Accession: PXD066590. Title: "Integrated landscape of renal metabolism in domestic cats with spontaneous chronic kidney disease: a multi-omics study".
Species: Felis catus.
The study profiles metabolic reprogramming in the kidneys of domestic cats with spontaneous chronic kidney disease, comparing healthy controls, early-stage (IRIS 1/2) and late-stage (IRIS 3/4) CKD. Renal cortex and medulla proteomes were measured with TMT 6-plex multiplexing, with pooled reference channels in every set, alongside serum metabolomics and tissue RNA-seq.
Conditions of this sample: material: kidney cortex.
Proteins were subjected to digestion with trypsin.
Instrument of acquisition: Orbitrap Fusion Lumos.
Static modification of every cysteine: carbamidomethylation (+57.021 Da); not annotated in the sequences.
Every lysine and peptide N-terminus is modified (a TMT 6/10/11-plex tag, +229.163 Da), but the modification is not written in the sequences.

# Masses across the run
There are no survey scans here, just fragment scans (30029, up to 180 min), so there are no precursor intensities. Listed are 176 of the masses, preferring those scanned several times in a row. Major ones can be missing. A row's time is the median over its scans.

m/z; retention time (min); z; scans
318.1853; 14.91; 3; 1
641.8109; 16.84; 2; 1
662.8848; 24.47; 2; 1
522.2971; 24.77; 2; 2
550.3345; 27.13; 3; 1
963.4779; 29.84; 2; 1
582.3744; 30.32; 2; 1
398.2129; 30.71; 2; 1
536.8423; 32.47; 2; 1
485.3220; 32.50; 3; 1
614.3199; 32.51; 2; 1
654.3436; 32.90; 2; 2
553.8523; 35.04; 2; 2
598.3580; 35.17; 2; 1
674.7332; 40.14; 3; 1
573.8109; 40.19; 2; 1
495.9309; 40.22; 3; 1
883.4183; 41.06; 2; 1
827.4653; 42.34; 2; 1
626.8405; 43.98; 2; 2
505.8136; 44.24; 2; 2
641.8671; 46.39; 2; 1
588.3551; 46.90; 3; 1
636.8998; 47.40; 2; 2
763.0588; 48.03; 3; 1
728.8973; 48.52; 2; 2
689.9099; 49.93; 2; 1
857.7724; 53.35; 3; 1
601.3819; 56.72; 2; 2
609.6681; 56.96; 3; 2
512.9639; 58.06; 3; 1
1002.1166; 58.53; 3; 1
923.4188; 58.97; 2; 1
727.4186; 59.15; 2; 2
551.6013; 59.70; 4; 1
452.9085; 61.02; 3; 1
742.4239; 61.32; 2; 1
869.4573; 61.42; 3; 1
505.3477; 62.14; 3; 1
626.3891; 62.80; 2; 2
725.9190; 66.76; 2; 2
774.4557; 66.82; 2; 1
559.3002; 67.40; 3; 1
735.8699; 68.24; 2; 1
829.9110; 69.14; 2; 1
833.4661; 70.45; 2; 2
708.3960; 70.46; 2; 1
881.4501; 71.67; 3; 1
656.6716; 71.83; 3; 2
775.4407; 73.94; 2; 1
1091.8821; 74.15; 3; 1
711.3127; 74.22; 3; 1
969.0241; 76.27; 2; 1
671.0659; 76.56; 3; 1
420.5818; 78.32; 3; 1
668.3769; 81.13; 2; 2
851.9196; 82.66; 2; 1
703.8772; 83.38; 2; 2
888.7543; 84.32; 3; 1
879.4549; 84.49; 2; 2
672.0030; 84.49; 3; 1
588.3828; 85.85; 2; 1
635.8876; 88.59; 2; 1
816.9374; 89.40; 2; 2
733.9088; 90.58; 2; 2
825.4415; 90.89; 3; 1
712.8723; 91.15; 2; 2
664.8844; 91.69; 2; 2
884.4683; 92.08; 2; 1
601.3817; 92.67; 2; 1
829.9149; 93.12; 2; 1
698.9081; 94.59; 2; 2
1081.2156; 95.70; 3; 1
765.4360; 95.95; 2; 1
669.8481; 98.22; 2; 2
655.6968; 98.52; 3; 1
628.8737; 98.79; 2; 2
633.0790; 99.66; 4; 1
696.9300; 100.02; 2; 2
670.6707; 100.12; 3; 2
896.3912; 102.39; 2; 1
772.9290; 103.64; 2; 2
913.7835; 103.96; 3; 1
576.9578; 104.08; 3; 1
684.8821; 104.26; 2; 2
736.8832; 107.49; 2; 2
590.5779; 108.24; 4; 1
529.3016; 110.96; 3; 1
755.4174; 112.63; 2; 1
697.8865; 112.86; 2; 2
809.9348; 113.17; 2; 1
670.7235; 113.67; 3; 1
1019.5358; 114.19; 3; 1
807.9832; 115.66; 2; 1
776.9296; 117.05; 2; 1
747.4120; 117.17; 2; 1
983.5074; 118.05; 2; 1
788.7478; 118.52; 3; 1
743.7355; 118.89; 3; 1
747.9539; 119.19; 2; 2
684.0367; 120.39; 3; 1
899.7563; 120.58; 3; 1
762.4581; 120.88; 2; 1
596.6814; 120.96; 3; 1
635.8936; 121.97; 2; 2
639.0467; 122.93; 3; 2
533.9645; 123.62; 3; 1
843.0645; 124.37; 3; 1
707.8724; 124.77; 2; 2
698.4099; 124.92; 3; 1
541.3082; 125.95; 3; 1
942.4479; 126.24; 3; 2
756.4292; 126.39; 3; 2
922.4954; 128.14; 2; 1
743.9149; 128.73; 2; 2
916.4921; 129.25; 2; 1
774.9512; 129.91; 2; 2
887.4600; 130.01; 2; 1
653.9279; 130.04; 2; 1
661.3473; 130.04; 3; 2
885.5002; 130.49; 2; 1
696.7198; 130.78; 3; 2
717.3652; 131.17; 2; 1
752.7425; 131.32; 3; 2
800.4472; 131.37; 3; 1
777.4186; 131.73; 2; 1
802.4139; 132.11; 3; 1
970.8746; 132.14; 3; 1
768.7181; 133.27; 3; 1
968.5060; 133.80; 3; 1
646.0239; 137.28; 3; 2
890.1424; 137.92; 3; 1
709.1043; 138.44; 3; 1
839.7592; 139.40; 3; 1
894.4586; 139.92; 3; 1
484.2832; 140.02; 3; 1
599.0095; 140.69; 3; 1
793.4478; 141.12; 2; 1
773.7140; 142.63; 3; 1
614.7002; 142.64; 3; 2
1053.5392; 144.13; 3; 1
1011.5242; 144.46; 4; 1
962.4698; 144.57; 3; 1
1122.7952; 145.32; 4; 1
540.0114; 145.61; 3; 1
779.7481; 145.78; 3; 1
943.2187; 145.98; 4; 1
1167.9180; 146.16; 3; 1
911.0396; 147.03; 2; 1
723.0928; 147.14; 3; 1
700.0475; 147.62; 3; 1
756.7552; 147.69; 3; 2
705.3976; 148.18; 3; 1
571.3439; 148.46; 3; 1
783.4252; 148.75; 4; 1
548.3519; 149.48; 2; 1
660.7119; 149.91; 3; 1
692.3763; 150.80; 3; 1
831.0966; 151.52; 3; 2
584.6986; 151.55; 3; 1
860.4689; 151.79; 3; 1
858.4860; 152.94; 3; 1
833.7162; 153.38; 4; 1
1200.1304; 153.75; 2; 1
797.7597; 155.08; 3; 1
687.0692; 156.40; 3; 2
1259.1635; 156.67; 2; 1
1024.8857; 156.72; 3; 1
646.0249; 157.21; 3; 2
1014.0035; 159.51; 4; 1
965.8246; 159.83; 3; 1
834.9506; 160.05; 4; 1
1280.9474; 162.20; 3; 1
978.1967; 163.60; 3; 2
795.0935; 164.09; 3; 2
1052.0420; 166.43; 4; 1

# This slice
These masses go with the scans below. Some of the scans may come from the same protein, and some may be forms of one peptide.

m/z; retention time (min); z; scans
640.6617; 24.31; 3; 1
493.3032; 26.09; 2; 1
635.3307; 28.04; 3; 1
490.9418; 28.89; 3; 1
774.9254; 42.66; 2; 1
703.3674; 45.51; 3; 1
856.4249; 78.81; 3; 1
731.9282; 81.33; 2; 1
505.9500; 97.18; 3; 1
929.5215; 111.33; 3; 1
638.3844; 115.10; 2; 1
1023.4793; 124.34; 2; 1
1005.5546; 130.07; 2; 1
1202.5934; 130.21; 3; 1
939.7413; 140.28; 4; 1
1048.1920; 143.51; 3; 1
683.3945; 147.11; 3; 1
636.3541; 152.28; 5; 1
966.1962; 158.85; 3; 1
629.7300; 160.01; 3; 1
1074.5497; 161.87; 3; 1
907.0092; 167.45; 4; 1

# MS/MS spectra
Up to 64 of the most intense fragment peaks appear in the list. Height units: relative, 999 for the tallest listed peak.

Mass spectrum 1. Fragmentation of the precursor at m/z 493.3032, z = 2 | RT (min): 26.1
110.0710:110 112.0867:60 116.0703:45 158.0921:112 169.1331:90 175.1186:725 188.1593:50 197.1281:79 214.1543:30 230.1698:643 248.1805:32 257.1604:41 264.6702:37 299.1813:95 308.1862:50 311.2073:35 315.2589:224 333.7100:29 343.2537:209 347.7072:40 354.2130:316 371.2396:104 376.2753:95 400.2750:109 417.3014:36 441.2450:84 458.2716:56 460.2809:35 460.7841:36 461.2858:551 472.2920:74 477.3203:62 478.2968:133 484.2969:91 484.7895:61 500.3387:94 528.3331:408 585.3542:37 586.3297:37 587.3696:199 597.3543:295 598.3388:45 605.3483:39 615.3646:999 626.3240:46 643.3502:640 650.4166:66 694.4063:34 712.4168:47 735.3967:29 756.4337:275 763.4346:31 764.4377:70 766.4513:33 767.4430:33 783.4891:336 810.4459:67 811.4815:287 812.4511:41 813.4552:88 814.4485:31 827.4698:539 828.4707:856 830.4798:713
Call: IGQSPVR [0.99]
Identified fragments: y1 at 175.1186 | y3 at 371.2396 | y4 at 458.2716 | y5 at 586.3297 | y6 at 643.3502 | b1 at 343.2537 | b2 at 400.2750 | b3 at 528.3331 | b4 at 615.3646 | b5 at 712.4168 | b6 at 811.4815 | y1-NH3 at 158.0921 | y2-NH3 at 257.1604 | y3-NH3 at 354.2130 | y4-NH3 at 441.2450 | y6-NH3 at 626.3240 | b4-H2O at 597.3543 | b4-NH3 at 598.3388 | b5-H2O at 694.4063 | a1 at 315.2589 | a3 at 500.3387 | a4 at 587.3696 | a6 at 783.4891 | prec-H2O^2 at 484.2969 | prec-NH3^2 at 484.7895 | internal PV-CO at 169.1331 | internal PV at 197.1281 | immonium R-NH3 at 112.0867 | intact tag at 230.1698

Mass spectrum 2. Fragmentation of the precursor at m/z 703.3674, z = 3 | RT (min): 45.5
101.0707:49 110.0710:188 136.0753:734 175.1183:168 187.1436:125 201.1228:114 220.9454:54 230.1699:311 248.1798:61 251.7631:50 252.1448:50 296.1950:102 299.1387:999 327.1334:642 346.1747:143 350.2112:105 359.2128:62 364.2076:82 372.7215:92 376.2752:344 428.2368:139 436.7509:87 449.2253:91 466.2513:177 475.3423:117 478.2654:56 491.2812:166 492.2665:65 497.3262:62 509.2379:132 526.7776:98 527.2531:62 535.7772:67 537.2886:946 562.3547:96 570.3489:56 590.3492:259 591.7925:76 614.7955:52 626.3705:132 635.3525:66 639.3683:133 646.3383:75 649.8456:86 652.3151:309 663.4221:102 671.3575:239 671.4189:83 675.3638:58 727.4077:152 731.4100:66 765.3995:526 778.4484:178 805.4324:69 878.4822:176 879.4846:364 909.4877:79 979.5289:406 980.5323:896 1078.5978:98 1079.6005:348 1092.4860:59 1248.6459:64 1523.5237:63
Call: FNVHQQSEMDTSVK [0.99]
Identified fragments: y1 at 376.2752 | y2 at 475.3423 | y4 at 663.4221 | y5 at 778.4484 | y6 at 909.4877 | b2 at 491.2812 | b3 at 590.3492 | b4 at 727.4077 | b4^2 at 364.2076 | b5^2 at 428.2368 | b6^2 at 492.2665 | b7^2 at 535.7772 | b7-H2O^2 at 526.7776 | b8-NH3^2 at 591.7925 | a3 at 562.3547 | immonium Q at 101.0707 | immonium H at 110.0710 | intact tag at 230.1699

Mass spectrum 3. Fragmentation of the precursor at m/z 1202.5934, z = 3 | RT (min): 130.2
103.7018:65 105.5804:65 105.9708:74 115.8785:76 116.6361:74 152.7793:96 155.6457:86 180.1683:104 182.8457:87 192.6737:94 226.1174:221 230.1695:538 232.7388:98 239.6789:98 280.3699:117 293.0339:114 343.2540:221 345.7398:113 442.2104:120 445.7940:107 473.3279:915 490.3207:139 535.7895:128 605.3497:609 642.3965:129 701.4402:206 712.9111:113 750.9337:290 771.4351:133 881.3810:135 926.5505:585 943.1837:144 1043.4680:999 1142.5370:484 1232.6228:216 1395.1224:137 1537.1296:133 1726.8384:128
Call: LFDYCDVPQCASASFDCGKPQVEPK [0.90]
Identified fragments: y2 at 473.3279 | y4 at 701.4402 | y6 at 926.5505 | y9^2 at 750.9337 | y18^2 at 1232.6228 | b1 at 343.2540 | b2 at 490.3207 | b3 at 605.3497 | b6 at 1043.4680 | b7 at 1142.5370 | internal PQ at 226.1174 | intact tag at 230.1695

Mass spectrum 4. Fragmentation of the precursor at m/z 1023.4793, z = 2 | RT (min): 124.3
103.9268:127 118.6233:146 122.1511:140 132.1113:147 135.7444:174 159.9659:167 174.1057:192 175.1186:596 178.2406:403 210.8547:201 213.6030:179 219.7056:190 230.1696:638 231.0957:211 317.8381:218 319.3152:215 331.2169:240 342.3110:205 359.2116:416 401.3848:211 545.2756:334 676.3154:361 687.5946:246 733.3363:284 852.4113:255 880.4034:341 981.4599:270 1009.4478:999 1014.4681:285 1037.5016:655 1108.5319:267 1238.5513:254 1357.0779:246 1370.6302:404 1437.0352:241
Call: EGEMGFEPCYTEVLR [0.99]
Identified fragments: y1 at 175.1186 | y8 at 1037.5016 | y11 at 1370.6302 | b1 at 359.2116 | b3 at 545.2756 | b4 at 676.3154 | b5 at 733.3363 | b6 at 880.4034 | b7 at 1009.4478 | a1 at 331.2169 | a6 at 852.4113 | prec-H2O^2 at 1014.4681 | internal TE at 231.0957 | intact tag at 230.1696

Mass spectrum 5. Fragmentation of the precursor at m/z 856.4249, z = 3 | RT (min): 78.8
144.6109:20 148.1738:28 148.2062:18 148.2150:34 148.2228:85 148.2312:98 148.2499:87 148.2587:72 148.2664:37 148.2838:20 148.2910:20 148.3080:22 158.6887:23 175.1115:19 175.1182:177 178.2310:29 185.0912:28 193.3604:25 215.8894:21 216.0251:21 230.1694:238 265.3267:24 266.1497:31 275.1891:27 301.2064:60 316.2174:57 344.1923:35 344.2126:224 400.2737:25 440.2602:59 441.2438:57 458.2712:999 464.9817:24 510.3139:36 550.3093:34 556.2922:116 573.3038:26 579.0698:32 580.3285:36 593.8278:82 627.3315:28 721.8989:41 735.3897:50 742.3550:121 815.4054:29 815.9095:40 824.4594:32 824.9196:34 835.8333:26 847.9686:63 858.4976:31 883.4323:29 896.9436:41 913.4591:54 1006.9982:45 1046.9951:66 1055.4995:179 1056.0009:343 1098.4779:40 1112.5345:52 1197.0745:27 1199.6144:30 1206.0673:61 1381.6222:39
Call: NPDADKSPWCYTTDPSVR [0.99]
Identified fragments: y1 at 175.1182 | y4 at 458.2712 | y5 at 573.3038 | y9 at 1098.4779 | y11 at 1381.6222 | y13^2 at 913.4591 | y17^2 at 1112.5345 | b1 at 344.2126 | b3 at 556.2922 | b4 at 627.3315 | b5 at 742.3550 | b6^2 at 550.3093 | b7^2 at 593.8278 | b9^2 at 735.3897 | b10^2 at 815.4054 | b11^2 at 896.9436 | b14^2 at 1055.4995 | b17^2 at 1197.0745 | y3-NH3 at 344.1923 | y4-H2O at 440.2602 | y4-NH3 at 441.2438 | b14-NH3^2 at 1046.9951 | a1 at 316.2174 | internal SP at 185.0912 | intact tag at 230.1694 | b10^2 iso1 at 815.9095 | b14^2 iso1 at 1056.0009

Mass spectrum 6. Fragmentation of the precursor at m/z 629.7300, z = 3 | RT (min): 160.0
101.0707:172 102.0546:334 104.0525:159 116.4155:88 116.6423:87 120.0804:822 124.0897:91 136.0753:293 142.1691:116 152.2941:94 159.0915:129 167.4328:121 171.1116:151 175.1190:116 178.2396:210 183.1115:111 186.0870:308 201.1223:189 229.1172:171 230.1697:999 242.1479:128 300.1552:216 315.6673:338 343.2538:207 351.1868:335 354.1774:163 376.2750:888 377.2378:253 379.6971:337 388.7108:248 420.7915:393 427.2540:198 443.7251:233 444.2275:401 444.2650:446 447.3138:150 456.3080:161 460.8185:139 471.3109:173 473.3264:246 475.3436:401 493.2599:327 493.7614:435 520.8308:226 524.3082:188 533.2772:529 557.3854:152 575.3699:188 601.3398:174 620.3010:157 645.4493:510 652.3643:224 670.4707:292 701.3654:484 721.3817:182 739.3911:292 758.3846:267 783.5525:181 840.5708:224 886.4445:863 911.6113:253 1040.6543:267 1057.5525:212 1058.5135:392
Call: ITLLLGAEAMGLVK [0.99]
Identified fragments: y1 at 376.2750 | y2 at 475.3436 | y4 at 645.4493 | y8^2 at 524.3082 | b1 at 343.2538 | b3 at 557.3854 | b4 at 670.4707 | b5 at 783.5525 | b6 at 840.5708 | b7 at 911.6113 | b8 at 1040.6543 | internal LGA at 242.1479 | immonium E at 102.0546 | immonium M at 104.0525 | intact tag at 230.1697

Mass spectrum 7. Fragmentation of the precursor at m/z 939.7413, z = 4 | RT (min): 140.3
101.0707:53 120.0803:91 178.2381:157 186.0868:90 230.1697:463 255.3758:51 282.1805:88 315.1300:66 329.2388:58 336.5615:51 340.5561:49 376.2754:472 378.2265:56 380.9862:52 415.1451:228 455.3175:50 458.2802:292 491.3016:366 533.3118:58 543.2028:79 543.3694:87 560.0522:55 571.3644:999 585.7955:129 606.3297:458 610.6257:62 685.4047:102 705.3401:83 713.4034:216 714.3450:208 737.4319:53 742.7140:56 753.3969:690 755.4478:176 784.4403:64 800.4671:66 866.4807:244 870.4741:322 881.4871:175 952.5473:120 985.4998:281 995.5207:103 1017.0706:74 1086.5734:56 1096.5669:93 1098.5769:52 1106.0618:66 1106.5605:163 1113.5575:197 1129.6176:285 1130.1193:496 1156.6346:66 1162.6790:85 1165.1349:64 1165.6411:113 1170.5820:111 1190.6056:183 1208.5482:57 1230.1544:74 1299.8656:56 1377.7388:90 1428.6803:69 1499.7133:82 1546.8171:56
Call: VELPSDDQGQEAPEEKPAPLATEIFDDK [0.99]
Identified fragments: y1 at 376.2754 | y2 at 491.3016 | y3 at 606.3297 | y4 at 753.3969 | y5 at 866.4807 | y6 at 995.5207 | y7 at 1096.5669 | y10 at 1377.7388 | y16^2 at 1129.6176 | y17^2 at 1165.1349 | b1 at 329.2388 | b2 at 458.2802 | b3 at 571.3644 | b5 at 755.4478 | b6 at 870.4741 | b7 at 985.4998 | b8 at 1113.5575 | b9 at 1170.5820 | b16^2 at 1106.0618 | b5-H2O at 737.4319 | a3 at 543.3694 | internal QG at 186.0868 | internal APL at 282.1805 | internal GQE at 315.1300 | internal PSDD at 415.1451 | internal KP at 455.3175 | internal PSDDQ at 543.2028 | internal PEEK at 713.4034 | internal PEEKPA at 881.4871 | immonium Q at 101.0707 | immonium F at 120.0803 | intact tag at 230.1697 | b16^2 iso1 at 1106.5605 | y16^2 iso1 at 1130.1193 | y17^2 iso1 at 1165.6411

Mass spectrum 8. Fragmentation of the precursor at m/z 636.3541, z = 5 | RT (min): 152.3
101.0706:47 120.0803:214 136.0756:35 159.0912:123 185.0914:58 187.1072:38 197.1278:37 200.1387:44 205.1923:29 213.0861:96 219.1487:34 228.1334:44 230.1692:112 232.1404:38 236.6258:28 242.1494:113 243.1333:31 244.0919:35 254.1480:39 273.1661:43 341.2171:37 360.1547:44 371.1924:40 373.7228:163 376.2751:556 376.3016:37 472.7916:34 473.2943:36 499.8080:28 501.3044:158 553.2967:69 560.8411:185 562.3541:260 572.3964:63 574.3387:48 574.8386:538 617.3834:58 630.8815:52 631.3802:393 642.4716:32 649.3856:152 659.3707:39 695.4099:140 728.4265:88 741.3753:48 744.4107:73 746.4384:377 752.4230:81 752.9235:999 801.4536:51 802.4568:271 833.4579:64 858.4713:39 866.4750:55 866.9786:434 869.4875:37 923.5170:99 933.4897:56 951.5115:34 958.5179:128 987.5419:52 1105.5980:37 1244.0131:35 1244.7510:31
Call: KEEVGFLQDVELQVFPDPSWK [0.99]
Identified fragments: y1 at 376.2751 | y2 at 562.3541 | y3 at 649.3856 | y4 at 746.4384 | y4^2 at 373.7228 | y6 at 958.5179 | y7^2 at 553.2967 | b4^2 at 472.7916 | b5^2 at 501.3044 | b6^2 at 574.8386 | b7^2 at 631.3802 | b8^2 at 695.4099 | b9^2 at 752.9235 | b10^2 at 802.4568 | b11^2 at 866.9786 | b12^2 at 923.5170 | b13^2 at 987.5419 | y2-NH3^2 at 273.1661 | y4-H2O at 728.4265 | b9-NH3^2 at 744.4107 | b11-NH3^2 at 858.4713 | internal PS at 185.0914 | internal QV-CO at 200.1387 | internal PD at 213.0861 | internal QV at 228.1334 | internal LQ at 242.1494 | internal EL at 243.1333 | internal QD at 244.0919 | internal LQV at 341.2171 | internal FPD at 360.1547 | internal ELQ at 371.1924 | immonium Q at 101.0706 | immonium F at 120.0803 | immonium W at 159.0912 | intact tag at 230.1692 | b4^2 iso1 at 473.2943

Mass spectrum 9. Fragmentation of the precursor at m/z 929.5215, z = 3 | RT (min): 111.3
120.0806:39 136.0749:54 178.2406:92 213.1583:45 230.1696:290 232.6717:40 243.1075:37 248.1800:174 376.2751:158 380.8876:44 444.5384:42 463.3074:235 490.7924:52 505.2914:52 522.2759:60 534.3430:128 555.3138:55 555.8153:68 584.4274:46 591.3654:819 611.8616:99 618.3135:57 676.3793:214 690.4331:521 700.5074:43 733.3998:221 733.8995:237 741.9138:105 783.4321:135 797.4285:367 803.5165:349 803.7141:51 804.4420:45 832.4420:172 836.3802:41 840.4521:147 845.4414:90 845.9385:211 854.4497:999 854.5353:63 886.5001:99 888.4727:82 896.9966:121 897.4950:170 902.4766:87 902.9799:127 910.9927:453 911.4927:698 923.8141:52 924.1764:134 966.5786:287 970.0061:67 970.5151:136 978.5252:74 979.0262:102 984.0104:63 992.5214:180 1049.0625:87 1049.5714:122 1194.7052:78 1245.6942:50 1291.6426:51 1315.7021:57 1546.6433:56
Call: YEKETLENQNLYLVGASK [0.99]
Identified fragments: y1 at 376.2751 | y2 at 463.3074 | y3 at 534.3430 | y4 at 591.3654 | y5 at 690.4331 | y6 at 803.5165 | y7 at 966.5786 | b2 at 522.2759 | b5^2 at 555.3138 | b6^2 at 611.8616 | b7^2 at 676.3793 | b8^2 at 733.3998 | b9^2 at 797.4285 | b10^2 at 854.4497 | b11^2 at 910.9927 | b12^2 at 992.5214 | b13^2 at 1049.0625 | b10-H2O^2 at 845.4414 | b10-NH3^2 at 845.9385 | b11-NH3^2 at 902.4766 | b12-NH3^2 at 984.0104 | internal LV at 213.1583 | internal NQ at 243.1075 | immonium Y at 136.0749 | intact tag at 230.1696 | b5^2 iso1 at 555.8153 | b8^2 iso1 at 733.8995 | b11-NH3^2 iso1 at 902.9799 | b11^2 iso1 at 911.4927 | b13^2 iso1 at 1049.5714

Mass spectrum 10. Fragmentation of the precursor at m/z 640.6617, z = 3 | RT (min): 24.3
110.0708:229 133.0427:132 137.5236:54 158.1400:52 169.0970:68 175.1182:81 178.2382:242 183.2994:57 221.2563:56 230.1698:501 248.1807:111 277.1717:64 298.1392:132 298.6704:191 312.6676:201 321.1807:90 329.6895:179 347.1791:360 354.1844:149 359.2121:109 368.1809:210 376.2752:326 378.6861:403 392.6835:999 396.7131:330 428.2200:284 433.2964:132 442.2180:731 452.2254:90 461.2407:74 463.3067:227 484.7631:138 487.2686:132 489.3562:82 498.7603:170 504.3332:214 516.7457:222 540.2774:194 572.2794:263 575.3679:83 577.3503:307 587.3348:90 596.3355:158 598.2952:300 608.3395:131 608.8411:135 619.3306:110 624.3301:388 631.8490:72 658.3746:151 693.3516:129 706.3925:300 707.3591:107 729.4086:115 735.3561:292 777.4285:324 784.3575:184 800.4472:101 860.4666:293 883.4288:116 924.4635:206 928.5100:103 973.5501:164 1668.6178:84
Call: EQHCVIM[Oxidation]AENSK [0.99]
Identified fragments: y1 at 376.2752 | y2 at 463.3067 | y3 at 577.3503 | y4 at 706.3925 | y5 at 777.4285 | y6 at 924.4635 | b1 at 359.2121 | b2 at 487.2686 | b3 at 624.3301 | b3^2 at 312.6676 | b4 at 784.3575 | b4^2 at 392.6835 | b5 at 883.4288 | b5^2 at 442.2180 | b6^2 at 498.7603 | b7^2 at 572.2794 | y6-CH4SO at 860.4666 | y7-CH4SO at 973.5501 | a3 at 596.3355 | prec-CH4SO^3 at 619.3306 | immonium H at 110.0708 | immonium C(cam) at 133.0427 | intact tag at 230.1698
Probably mixed in: SAAQAAAQTNSNAAGK (3+), giving y2 at 433.2964 | y3 at 504.3332 | y4 at 575.3679 | b4 at 587.3348 | b5 at 658.3746 | b6 at 729.4086 | b7 at 800.4472 | b8 at 928.5100

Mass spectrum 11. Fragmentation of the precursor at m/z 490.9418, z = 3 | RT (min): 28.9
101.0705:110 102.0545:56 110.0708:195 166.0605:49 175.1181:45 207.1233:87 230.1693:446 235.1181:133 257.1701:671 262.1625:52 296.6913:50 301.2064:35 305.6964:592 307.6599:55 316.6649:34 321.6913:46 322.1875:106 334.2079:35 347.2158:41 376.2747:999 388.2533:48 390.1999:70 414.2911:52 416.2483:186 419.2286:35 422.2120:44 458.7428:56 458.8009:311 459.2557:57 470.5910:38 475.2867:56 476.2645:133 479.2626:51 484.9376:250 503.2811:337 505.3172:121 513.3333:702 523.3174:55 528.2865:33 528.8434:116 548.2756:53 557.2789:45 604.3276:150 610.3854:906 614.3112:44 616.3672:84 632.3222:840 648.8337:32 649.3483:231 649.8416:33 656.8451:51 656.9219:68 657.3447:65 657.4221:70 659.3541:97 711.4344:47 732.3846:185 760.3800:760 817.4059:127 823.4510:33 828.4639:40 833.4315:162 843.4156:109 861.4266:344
Call: WSEQTPHK [0.99]
Identified fragments: y1 at 376.2747 | y2 at 513.3333 | y2^2 at 257.1701 | y3 at 610.3854 | y3^2 at 305.6964 | y4 at 711.4344 | y7^2 at 528.2865 | b1 at 416.2483 | b2 at 503.2811 | b3 at 632.3222 | b4 at 760.3800 | b5 at 861.4266 | b7^2 at 548.2756 | y4-H2O^2 at 347.2158 | b3-H2O at 614.3112 | b5-H2O at 843.4156 | a1 at 388.2533 | a2 at 475.2867 | a3 at 604.3276 | a4 at 732.3846 | a5 at 833.4315 | prec-H2O^3 at 484.9376 | internal PH-CO at 207.1233 | internal PH at 235.1181 | immonium Q at 101.0705 | immonium E at 102.0545 | immonium H at 110.0708 | intact tag at 230.1693

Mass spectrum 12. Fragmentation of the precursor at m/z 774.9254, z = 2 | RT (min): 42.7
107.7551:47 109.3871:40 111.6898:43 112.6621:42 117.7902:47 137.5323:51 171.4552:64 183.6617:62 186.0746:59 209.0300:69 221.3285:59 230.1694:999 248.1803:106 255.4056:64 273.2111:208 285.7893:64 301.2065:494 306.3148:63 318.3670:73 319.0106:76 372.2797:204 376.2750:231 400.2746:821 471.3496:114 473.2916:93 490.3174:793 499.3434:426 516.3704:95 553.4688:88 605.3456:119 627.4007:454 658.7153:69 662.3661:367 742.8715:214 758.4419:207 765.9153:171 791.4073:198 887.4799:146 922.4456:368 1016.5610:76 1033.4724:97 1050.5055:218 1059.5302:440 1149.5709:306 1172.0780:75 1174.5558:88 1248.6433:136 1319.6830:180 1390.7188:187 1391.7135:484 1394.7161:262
Call: AVVQMEGDNK [0.99]
Identified fragments: y1 at 376.2750 | y2 at 490.3174 | y3 at 605.3456 | y4 at 662.3661 | y5 at 791.4073 | y6 at 922.4456 | y7 at 1050.5055 | y8 at 1149.5709 | y9 at 1248.6433 | b1 at 301.2065 | b2 at 400.2746 | b3 at 499.3434 | b4 at 627.4007 | b5 at 758.4419 | b6 at 887.4799 | b8 at 1059.5302 | y2-NH3 at 473.2916 | y7-NH3 at 1033.4724 | a1 at 273.2111 | a2 at 372.2797 | a3 at 471.3496 | prec-H2O^2 at 765.9153 | intact tag at 230.1694

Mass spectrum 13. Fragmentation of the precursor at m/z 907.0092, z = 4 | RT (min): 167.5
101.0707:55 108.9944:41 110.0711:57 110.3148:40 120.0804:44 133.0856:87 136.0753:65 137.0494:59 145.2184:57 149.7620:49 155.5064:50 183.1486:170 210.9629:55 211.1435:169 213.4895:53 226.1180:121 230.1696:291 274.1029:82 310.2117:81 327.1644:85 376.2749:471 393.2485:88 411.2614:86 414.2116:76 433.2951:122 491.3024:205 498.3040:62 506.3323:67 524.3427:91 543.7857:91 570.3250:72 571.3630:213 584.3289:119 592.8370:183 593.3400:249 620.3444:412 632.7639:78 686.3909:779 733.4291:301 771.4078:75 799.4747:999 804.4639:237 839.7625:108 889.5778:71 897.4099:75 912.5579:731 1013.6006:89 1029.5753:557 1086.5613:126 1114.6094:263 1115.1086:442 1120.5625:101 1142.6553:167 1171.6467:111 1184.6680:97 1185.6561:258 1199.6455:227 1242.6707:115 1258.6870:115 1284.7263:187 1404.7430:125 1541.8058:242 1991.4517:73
Call: IIDDLLTN[Deamidated]GVIPIVTLYHFDLPQALEDK [0.95]
Identified fragments: y1 at 376.2749 | y2 at 491.3024 | y3 at 620.3444 | y4 at 733.4291 | y5 at 804.4639 | y7 at 1029.5753 | y8 at 1142.6553 | y10 at 1404.7430 | y11 at 1541.8058 | y11^2 at 771.4078 | y17^2 at 1114.6094 | b3 at 571.3630 | b4 at 686.3909 | b5 at 799.4747 | b6 at 912.5579 | b7 at 1013.6006 | b9 at 1185.6561 | b10 at 1284.7263 | b19^2 at 1184.6680 | internal IP-CO at 183.1486 | internal IP at 211.1435 | internal PQ at 226.1180 | internal TN[Deamidated]G at 274.1029 | internal VIP at 310.2117 | internal PIVT at 411.2614 | internal LYH at 414.2116 | internal PIVTL at 524.3427 | immonium Q at 101.0707 | immonium H at 110.0711 | immonium F at 120.0804 | immonium Y at 136.0753 | intact tag at 230.1696 | y17^2 iso1 at 1115.1086

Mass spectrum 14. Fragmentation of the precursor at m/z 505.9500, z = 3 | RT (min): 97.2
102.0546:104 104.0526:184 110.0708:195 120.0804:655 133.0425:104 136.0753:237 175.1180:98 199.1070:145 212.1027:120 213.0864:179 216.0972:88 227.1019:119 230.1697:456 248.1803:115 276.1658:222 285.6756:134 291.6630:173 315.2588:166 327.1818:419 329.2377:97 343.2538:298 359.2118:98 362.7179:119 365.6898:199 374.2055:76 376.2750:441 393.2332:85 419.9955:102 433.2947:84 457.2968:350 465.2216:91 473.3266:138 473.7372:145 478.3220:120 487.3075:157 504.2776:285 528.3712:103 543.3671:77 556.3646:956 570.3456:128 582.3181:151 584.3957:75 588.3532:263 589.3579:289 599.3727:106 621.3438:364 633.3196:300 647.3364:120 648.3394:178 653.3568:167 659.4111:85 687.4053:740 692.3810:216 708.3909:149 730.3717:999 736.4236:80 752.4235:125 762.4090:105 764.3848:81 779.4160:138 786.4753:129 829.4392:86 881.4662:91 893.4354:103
Call: VQVMVPEVETR [0.99]
Identified fragments: y1 at 175.1180 | y2 at 276.1658 | y4 at 504.2776 | y5 at 633.3196 | y6 at 730.3717 | y6^2 at 365.6898 | y7 at 829.4392 | b1 at 329.2377 | b2 at 457.2968 | b3 at 556.3646 | b4 at 687.4053 | b5 at 786.4753 | a3 at 528.3712 | a4 at 659.4111 | immonium E at 102.0546 | immonium M at 104.0526 | intact tag at 230.1697

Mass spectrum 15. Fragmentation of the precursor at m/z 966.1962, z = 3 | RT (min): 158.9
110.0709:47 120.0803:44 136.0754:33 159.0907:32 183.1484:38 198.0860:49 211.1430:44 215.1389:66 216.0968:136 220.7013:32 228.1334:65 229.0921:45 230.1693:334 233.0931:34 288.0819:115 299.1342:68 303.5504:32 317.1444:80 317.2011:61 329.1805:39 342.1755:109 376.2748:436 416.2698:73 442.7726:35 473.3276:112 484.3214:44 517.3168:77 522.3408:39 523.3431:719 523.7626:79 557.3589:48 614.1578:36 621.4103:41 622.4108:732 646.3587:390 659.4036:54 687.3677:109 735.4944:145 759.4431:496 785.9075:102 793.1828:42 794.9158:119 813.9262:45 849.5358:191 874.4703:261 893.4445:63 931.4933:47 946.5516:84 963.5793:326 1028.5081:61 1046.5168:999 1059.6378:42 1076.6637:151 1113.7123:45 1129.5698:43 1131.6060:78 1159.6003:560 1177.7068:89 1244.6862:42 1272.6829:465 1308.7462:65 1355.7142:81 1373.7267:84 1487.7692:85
Call: SVTELN[Deamidated]GDIITNTMTLNNIVFK [0.99]
Identified fragments: y1 at 376.2748 | y2 at 523.3431 | y3 at 622.4108 | y4 at 735.4944 | y5 at 849.5358 | y6 at 963.5793 | y7 at 1076.6637 | y8 at 1177.7068 | y9 at 1308.7462 | b1 at 317.2011 | b2 at 416.2698 | b3 at 517.3168 | b4 at 646.3587 | b5 at 759.4431 | b6 at 874.4703 | b7 at 931.4933 | b8 at 1046.5168 | b9 at 1159.6003 | b10 at 1272.6829 | b11 at 1373.7267 | b12 at 1487.7692 | y6-NH3 at 946.5516 | y7-NH3 at 1059.6378 | b8-H2O at 1028.5081 | b11-H2O at 1355.7142 | a9 at 1131.6060 | a10 at 1244.6862 | internal TN-H2O at 198.0860 | internal IT at 215.1389 | internal TN at 216.0968 | internal LN at 228.1334 | internal NN at 229.0921 | internal TM at 233.0931 | internal N[Deamidated]GD at 288.0819 | internal TNT-H2O at 299.1342 | internal TNT at 317.1444 | internal ITN at 329.1805 | internal LNN at 342.1755 | immonium F at 120.0803 | intact tag at 230.1693

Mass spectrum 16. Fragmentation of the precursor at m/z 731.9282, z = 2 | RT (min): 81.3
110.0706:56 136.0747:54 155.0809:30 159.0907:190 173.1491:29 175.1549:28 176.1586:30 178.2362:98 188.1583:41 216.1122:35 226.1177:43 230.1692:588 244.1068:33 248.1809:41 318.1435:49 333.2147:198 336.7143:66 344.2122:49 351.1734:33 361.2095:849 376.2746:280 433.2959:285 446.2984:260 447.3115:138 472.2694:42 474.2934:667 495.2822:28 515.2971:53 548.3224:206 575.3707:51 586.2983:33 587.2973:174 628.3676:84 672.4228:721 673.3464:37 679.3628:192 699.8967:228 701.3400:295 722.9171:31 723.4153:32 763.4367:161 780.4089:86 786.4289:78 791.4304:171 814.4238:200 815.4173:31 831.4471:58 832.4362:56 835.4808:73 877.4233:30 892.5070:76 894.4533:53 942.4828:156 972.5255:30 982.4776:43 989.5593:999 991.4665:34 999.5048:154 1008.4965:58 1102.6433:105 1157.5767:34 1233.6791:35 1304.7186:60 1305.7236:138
Call: MIPGYPQAK [0.99]
Identified fragments: y1 at 376.2746 | y2 at 447.3115 | y3 at 575.3707 | y4 at 672.4228 | y4^2 at 336.7143 | y5 at 835.4808 | y6 at 892.5070 | y7 at 989.5593 | y7^2 at 495.2822 | y8 at 1102.6433 | b1 at 361.2095 | b2 at 474.2934 | b4 at 628.3676 | b5 at 791.4304 | y7-NH3 at 972.5255 | a1 at 333.2147 | a2 at 446.2984 | a5 at 763.4367 | prec-H2O^2 at 722.9171 | prec-NH3^2 at 723.4153 | internal PG at 155.0809 | internal PQ at 226.1177 | internal PGY at 318.1435 | immonium Y at 136.0747 | intact tag at 230.1692

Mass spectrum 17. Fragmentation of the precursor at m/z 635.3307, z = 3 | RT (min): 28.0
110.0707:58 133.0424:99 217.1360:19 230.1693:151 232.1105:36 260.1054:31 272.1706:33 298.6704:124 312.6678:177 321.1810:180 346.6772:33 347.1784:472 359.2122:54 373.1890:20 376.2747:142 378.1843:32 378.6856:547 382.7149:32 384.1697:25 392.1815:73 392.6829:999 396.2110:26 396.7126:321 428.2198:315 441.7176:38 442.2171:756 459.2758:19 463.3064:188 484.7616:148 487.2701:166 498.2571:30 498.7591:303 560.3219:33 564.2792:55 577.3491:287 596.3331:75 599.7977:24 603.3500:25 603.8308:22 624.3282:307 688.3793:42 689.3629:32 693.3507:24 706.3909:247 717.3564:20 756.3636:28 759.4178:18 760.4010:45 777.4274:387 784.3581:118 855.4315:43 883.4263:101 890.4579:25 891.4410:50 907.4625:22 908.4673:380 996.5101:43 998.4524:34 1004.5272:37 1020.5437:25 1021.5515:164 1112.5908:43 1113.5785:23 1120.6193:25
Relative to scan 10, this peptide measures about 15.99 Da lighter. Shared peaks include scan 10's b5, b5^2, b6^2, y1, y2, y3, y4 and y5. Moved by the same mass, divided by the ion's charge: that scan's b7^2 to 564.2792, y6 to 908.4673.
Call: EQHCVIMAENSK [0.99]
Identified fragments: y1 at 376.2747 | y2 at 463.3064 | y3 at 577.3491 | y4 at 706.3909 | y5 at 777.4274 | y6 at 908.4673 | y7 at 1021.5515 | y8 at 1120.6193 | b1 at 359.2122 | b2 at 487.2701 | b3 at 624.3282 | b3^2 at 312.6678 | b4 at 784.3581 | b4^2 at 392.6829 | b5 at 883.4263 | b5^2 at 442.2171 | b6 at 996.5101 | b6^2 at 498.7591 | b7^2 at 564.2792 | b8^2 at 599.7977 | y3-NH3 at 560.3219 | y4-H2O at 688.3793 | y4-NH3 at 689.3629 | y5-H2O at 759.4178 | y5-NH3 at 760.4010 | y6-H2O at 890.4579 | y6-NH3 at 891.4410 | y7-NH3 at 1004.5272 | b4-NH3^2 at 384.1697 | a2 at 459.2758 | a3 at 596.3331 | a4 at 756.3636 | a5 at 855.4315 | internal CV-CO at 232.1105 | internal CV at 260.1054 | internal CVI at 373.1890 | immonium H at 110.0707 | immonium C(cam) at 133.0424 | intact tag at 230.1693

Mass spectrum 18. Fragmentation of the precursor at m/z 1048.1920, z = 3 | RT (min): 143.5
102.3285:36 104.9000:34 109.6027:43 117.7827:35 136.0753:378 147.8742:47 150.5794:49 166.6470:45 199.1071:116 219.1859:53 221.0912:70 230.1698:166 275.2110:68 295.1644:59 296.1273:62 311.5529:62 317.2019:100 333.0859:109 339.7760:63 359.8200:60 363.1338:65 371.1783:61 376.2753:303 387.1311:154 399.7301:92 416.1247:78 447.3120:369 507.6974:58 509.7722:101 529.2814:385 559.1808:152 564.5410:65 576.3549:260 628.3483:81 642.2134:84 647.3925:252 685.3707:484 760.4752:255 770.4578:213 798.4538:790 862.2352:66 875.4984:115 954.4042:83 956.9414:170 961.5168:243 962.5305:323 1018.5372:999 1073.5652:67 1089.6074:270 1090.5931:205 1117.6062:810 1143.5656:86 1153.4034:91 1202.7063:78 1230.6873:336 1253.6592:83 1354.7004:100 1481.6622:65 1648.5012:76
Call: SPDVGLYGVIPECGDTYQSDLAEAK [0.99]
Identified fragments: y1 at 376.2753 | y2 at 447.3120 | y3 at 576.3549 | y4 at 647.3925 | y5 at 760.4752 | y6 at 875.4984 | y7 at 962.5305 | y8 at 1090.5931 | y9 at 1253.6592 | y10 at 1354.7004 | y15^2 at 956.9414 | b1 at 317.2019 | b3 at 529.2814 | b4 at 628.3483 | b5 at 685.3707 | b6 at 798.4538 | b7 at 961.5168 | b8 at 1018.5372 | b9 at 1117.6062 | b10 at 1230.6873 | y8-NH3 at 1073.5652 | a6 at 770.4578 | a9 at 1089.6074 | internal YG at 221.0912 | internal CGD at 333.0859 | internal PEC at 387.1311 | internal PECGD at 559.1808 | immonium Y at 136.0753 | intact tag at 230.1698

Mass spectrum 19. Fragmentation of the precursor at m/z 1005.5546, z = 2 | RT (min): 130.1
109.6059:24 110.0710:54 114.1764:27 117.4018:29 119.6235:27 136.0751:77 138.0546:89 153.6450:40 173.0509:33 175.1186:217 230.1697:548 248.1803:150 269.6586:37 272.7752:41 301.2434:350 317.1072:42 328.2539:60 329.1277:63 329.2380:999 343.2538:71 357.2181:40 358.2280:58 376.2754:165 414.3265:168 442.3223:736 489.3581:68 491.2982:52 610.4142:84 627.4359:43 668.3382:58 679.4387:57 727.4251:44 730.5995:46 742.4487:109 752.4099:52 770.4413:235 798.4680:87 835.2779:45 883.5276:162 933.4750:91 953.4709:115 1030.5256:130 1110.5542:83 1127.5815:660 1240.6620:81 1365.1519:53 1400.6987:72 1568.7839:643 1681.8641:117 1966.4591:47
Call: VIPACLPPPNYVVADR [0.99]
Identified fragments: y1 at 175.1186 | y8 at 933.4750 | y9 at 1030.5256 | y10 at 1127.5815 | y11 at 1240.6620 | y12 at 1400.6987 | y14 at 1568.7839 | y15 at 1681.8641 | b1 at 329.2380 | b2 at 442.3223 | b4 at 610.4142 | b5 at 770.4413 | b6 at 883.5276 | y10-NH3 at 1110.5542 | a1 at 301.2434 | a2 at 414.3265 | a5 at 742.4487 | internal PAC at 329.1277 | internal PPPNYV at 668.3382 | immonium Y at 136.0751 | intact tag at 230.1697

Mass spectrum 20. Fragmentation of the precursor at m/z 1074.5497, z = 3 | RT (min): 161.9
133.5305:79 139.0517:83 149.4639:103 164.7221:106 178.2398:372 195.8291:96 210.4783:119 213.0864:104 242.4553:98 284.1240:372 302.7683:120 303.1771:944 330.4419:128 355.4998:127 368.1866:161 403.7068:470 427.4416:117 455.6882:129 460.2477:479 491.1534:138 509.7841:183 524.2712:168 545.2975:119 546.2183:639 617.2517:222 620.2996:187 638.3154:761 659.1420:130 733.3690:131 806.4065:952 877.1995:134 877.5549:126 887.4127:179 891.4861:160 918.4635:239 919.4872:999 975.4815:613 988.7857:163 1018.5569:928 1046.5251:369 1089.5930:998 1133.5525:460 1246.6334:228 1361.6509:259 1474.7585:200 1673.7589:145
Call: YMNPAIVAPDAFDIIDLSAGGQLTTDQR [0.99]
Identified fragments: y2 at 303.1771 | y5 at 620.2996 | y8 at 918.4635 | y9 at 975.4815 | y10 at 1046.5251 | y11 at 1133.5525 | y12 at 1246.6334 | y13 at 1361.6509 | y14 at 1474.7585 | b2 at 524.2712 | b3 at 638.3154 | b5 at 806.4065 | b6 at 919.4872 | b7 at 1018.5569 | b8 at 1089.5930 | internal PD at 213.0864 | internal APD at 284.1240 | internal PDAFD at 546.2183

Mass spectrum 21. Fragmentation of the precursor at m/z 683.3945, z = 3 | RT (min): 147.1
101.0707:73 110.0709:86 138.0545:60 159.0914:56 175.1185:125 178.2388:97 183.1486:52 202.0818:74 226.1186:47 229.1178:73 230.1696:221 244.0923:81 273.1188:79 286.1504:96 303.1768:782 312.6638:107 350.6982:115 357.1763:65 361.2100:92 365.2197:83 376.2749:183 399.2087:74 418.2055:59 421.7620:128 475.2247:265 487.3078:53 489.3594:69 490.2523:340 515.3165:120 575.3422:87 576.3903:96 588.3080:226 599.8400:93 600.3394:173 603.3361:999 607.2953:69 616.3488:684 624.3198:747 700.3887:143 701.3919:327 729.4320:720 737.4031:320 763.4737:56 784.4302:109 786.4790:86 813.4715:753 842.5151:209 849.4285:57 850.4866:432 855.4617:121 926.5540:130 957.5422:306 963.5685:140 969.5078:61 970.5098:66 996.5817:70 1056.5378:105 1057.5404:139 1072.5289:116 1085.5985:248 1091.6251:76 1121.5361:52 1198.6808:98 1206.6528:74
Call: DYPKGADYFKR at M+1 [0.30]; another sequence or form [0.70]
Identified fragments: y1 at 175.1185 | y4 at 842.5151 | y4^2 at 421.7620 | y5 at 957.5422 | y7 at 1085.5985 | b7^2 at 603.3361 | b2-H2O at 490.2523 | intact tag at 230.1696

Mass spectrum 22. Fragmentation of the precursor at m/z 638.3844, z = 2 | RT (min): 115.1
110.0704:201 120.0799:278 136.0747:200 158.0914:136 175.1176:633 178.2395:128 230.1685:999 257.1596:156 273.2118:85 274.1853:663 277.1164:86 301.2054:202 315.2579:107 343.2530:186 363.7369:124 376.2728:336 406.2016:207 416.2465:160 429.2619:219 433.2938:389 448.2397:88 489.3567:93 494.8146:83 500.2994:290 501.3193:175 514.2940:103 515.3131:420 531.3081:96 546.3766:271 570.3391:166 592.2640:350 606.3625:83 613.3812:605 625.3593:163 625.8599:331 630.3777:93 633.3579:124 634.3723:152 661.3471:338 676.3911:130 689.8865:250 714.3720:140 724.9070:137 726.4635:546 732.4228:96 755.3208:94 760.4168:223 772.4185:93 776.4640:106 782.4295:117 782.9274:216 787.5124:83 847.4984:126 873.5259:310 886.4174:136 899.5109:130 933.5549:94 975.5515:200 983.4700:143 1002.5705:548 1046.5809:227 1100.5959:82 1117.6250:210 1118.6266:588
Call: AQALLFEVR [0.99]
Identified fragments: y1 at 175.1176 | y2 at 274.1853 | y6 at 776.4640 | y7 at 847.4984 | y8 at 975.5515 | b1 at 301.2054 | b2 at 429.2619 | b3 at 500.2994 | b4 at 613.3812 | b5 at 726.4635 | b6 at 873.5259 | b7 at 1002.5705 | y1-NH3 at 158.0914 | y2-NH3 at 257.1596 | a1 at 273.2118 | immonium F at 120.0799 | intact tag at 230.1685

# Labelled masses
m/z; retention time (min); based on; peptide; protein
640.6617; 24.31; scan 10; EQHCVIM[Oxidation]AENSK; PLG
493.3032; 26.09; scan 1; IGQSPVR; CRYL1
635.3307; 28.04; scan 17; EQHCVIMAENSK; PLG
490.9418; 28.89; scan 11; WSEQTPHK; PLG
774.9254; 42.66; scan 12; AVVQMEGDNK; FABP1
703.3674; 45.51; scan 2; FNVHQQSEMDTSVK; ITGAV
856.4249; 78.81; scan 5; NPDADKSPWCYTTDPSVR; PLG
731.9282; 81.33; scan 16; MIPGYPQAK; ANO10
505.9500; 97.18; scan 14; VQVMVPEVETR; Prealbumin-like fold domain-containing protein (A0ABI7XG29)
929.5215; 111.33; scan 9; YEKETLENQNLYLVGASK; ANO10
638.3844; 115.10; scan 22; AQALLFEVR; ENTPD5
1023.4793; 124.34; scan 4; EGEMGFEPCYTEVLR; ENTPD5
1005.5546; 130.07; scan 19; VIPACLPPPNYVVADR; PLG
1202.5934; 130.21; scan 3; LFDYCDVPQCASASFDCGKPQVEPK; PLG
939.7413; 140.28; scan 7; VELPSDDQGQEAPEEKPAPLATEIFDDK; AKAP12
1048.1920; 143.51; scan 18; SPDVGLYGVIPECGDTYQSDLAEAK; IQGAP1
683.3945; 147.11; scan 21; DYPKGADYFKR at M+1 (only a guess); ETFRF1, if the peptide is right
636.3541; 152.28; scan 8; KEEVGFLQDVELQVFPDPSWK; GBA3
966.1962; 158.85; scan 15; SVTELN[Deamidated]GDIITNTMTLNNIVFK; FABP1
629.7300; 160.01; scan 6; ITLLLGAEAMGLVK; ANO10
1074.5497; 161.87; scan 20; YMNPAIVAPDAFDIIDLSAGGQLTTDQR; IQGAP1
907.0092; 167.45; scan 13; IIDDLLTN[Deamidated]GVIPIVTLYHFDLPQALEDK; GBA3

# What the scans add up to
- Scans 3, 5, 10, 11, 17 and 19: 5 peptides of Plasminogen (PLG, A0ABI7ZLQ3). These scans cover residues 70-81, 299-306, 430-447, 553-577 and 683-698 of its 812 residues.
- Scans 4 and 22: 2 peptides of nucleoside diphosphate phosphatase (ENTPD5, A0ABI8A8Q8). These scans cover residues 141-149 and 295-309 of its 428 residues.
- Scans 6, 9 and 16: 3 peptides of Anoctamin (ANO10, A0ABI7WDH8). These scans cover residues 59-90 and 142-150 of its 732 residues.
- Scans 8 and 13: 2 peptides of Glucosylceramidase beta 3 (gene/pseudogene) (GBA3, A0ABI7ZGT9). These scans cover residues 103-130 and 321-341 of its 469 residues.
- Scans 12 and 15: 2 peptides of Fatty acid-binding protein, liver (FABP1, A0ABI7W3B5). These scans cover residues 81-90 and 100-121 of its 127 residues.
- Scans 18 and 20: 2 peptides of IQ motif containing GTPase activating protein 1 (IQGAP1, A0ABI7Y4J9). These scans cover residues 648-672 and 1195-1222 of its 1657 residues.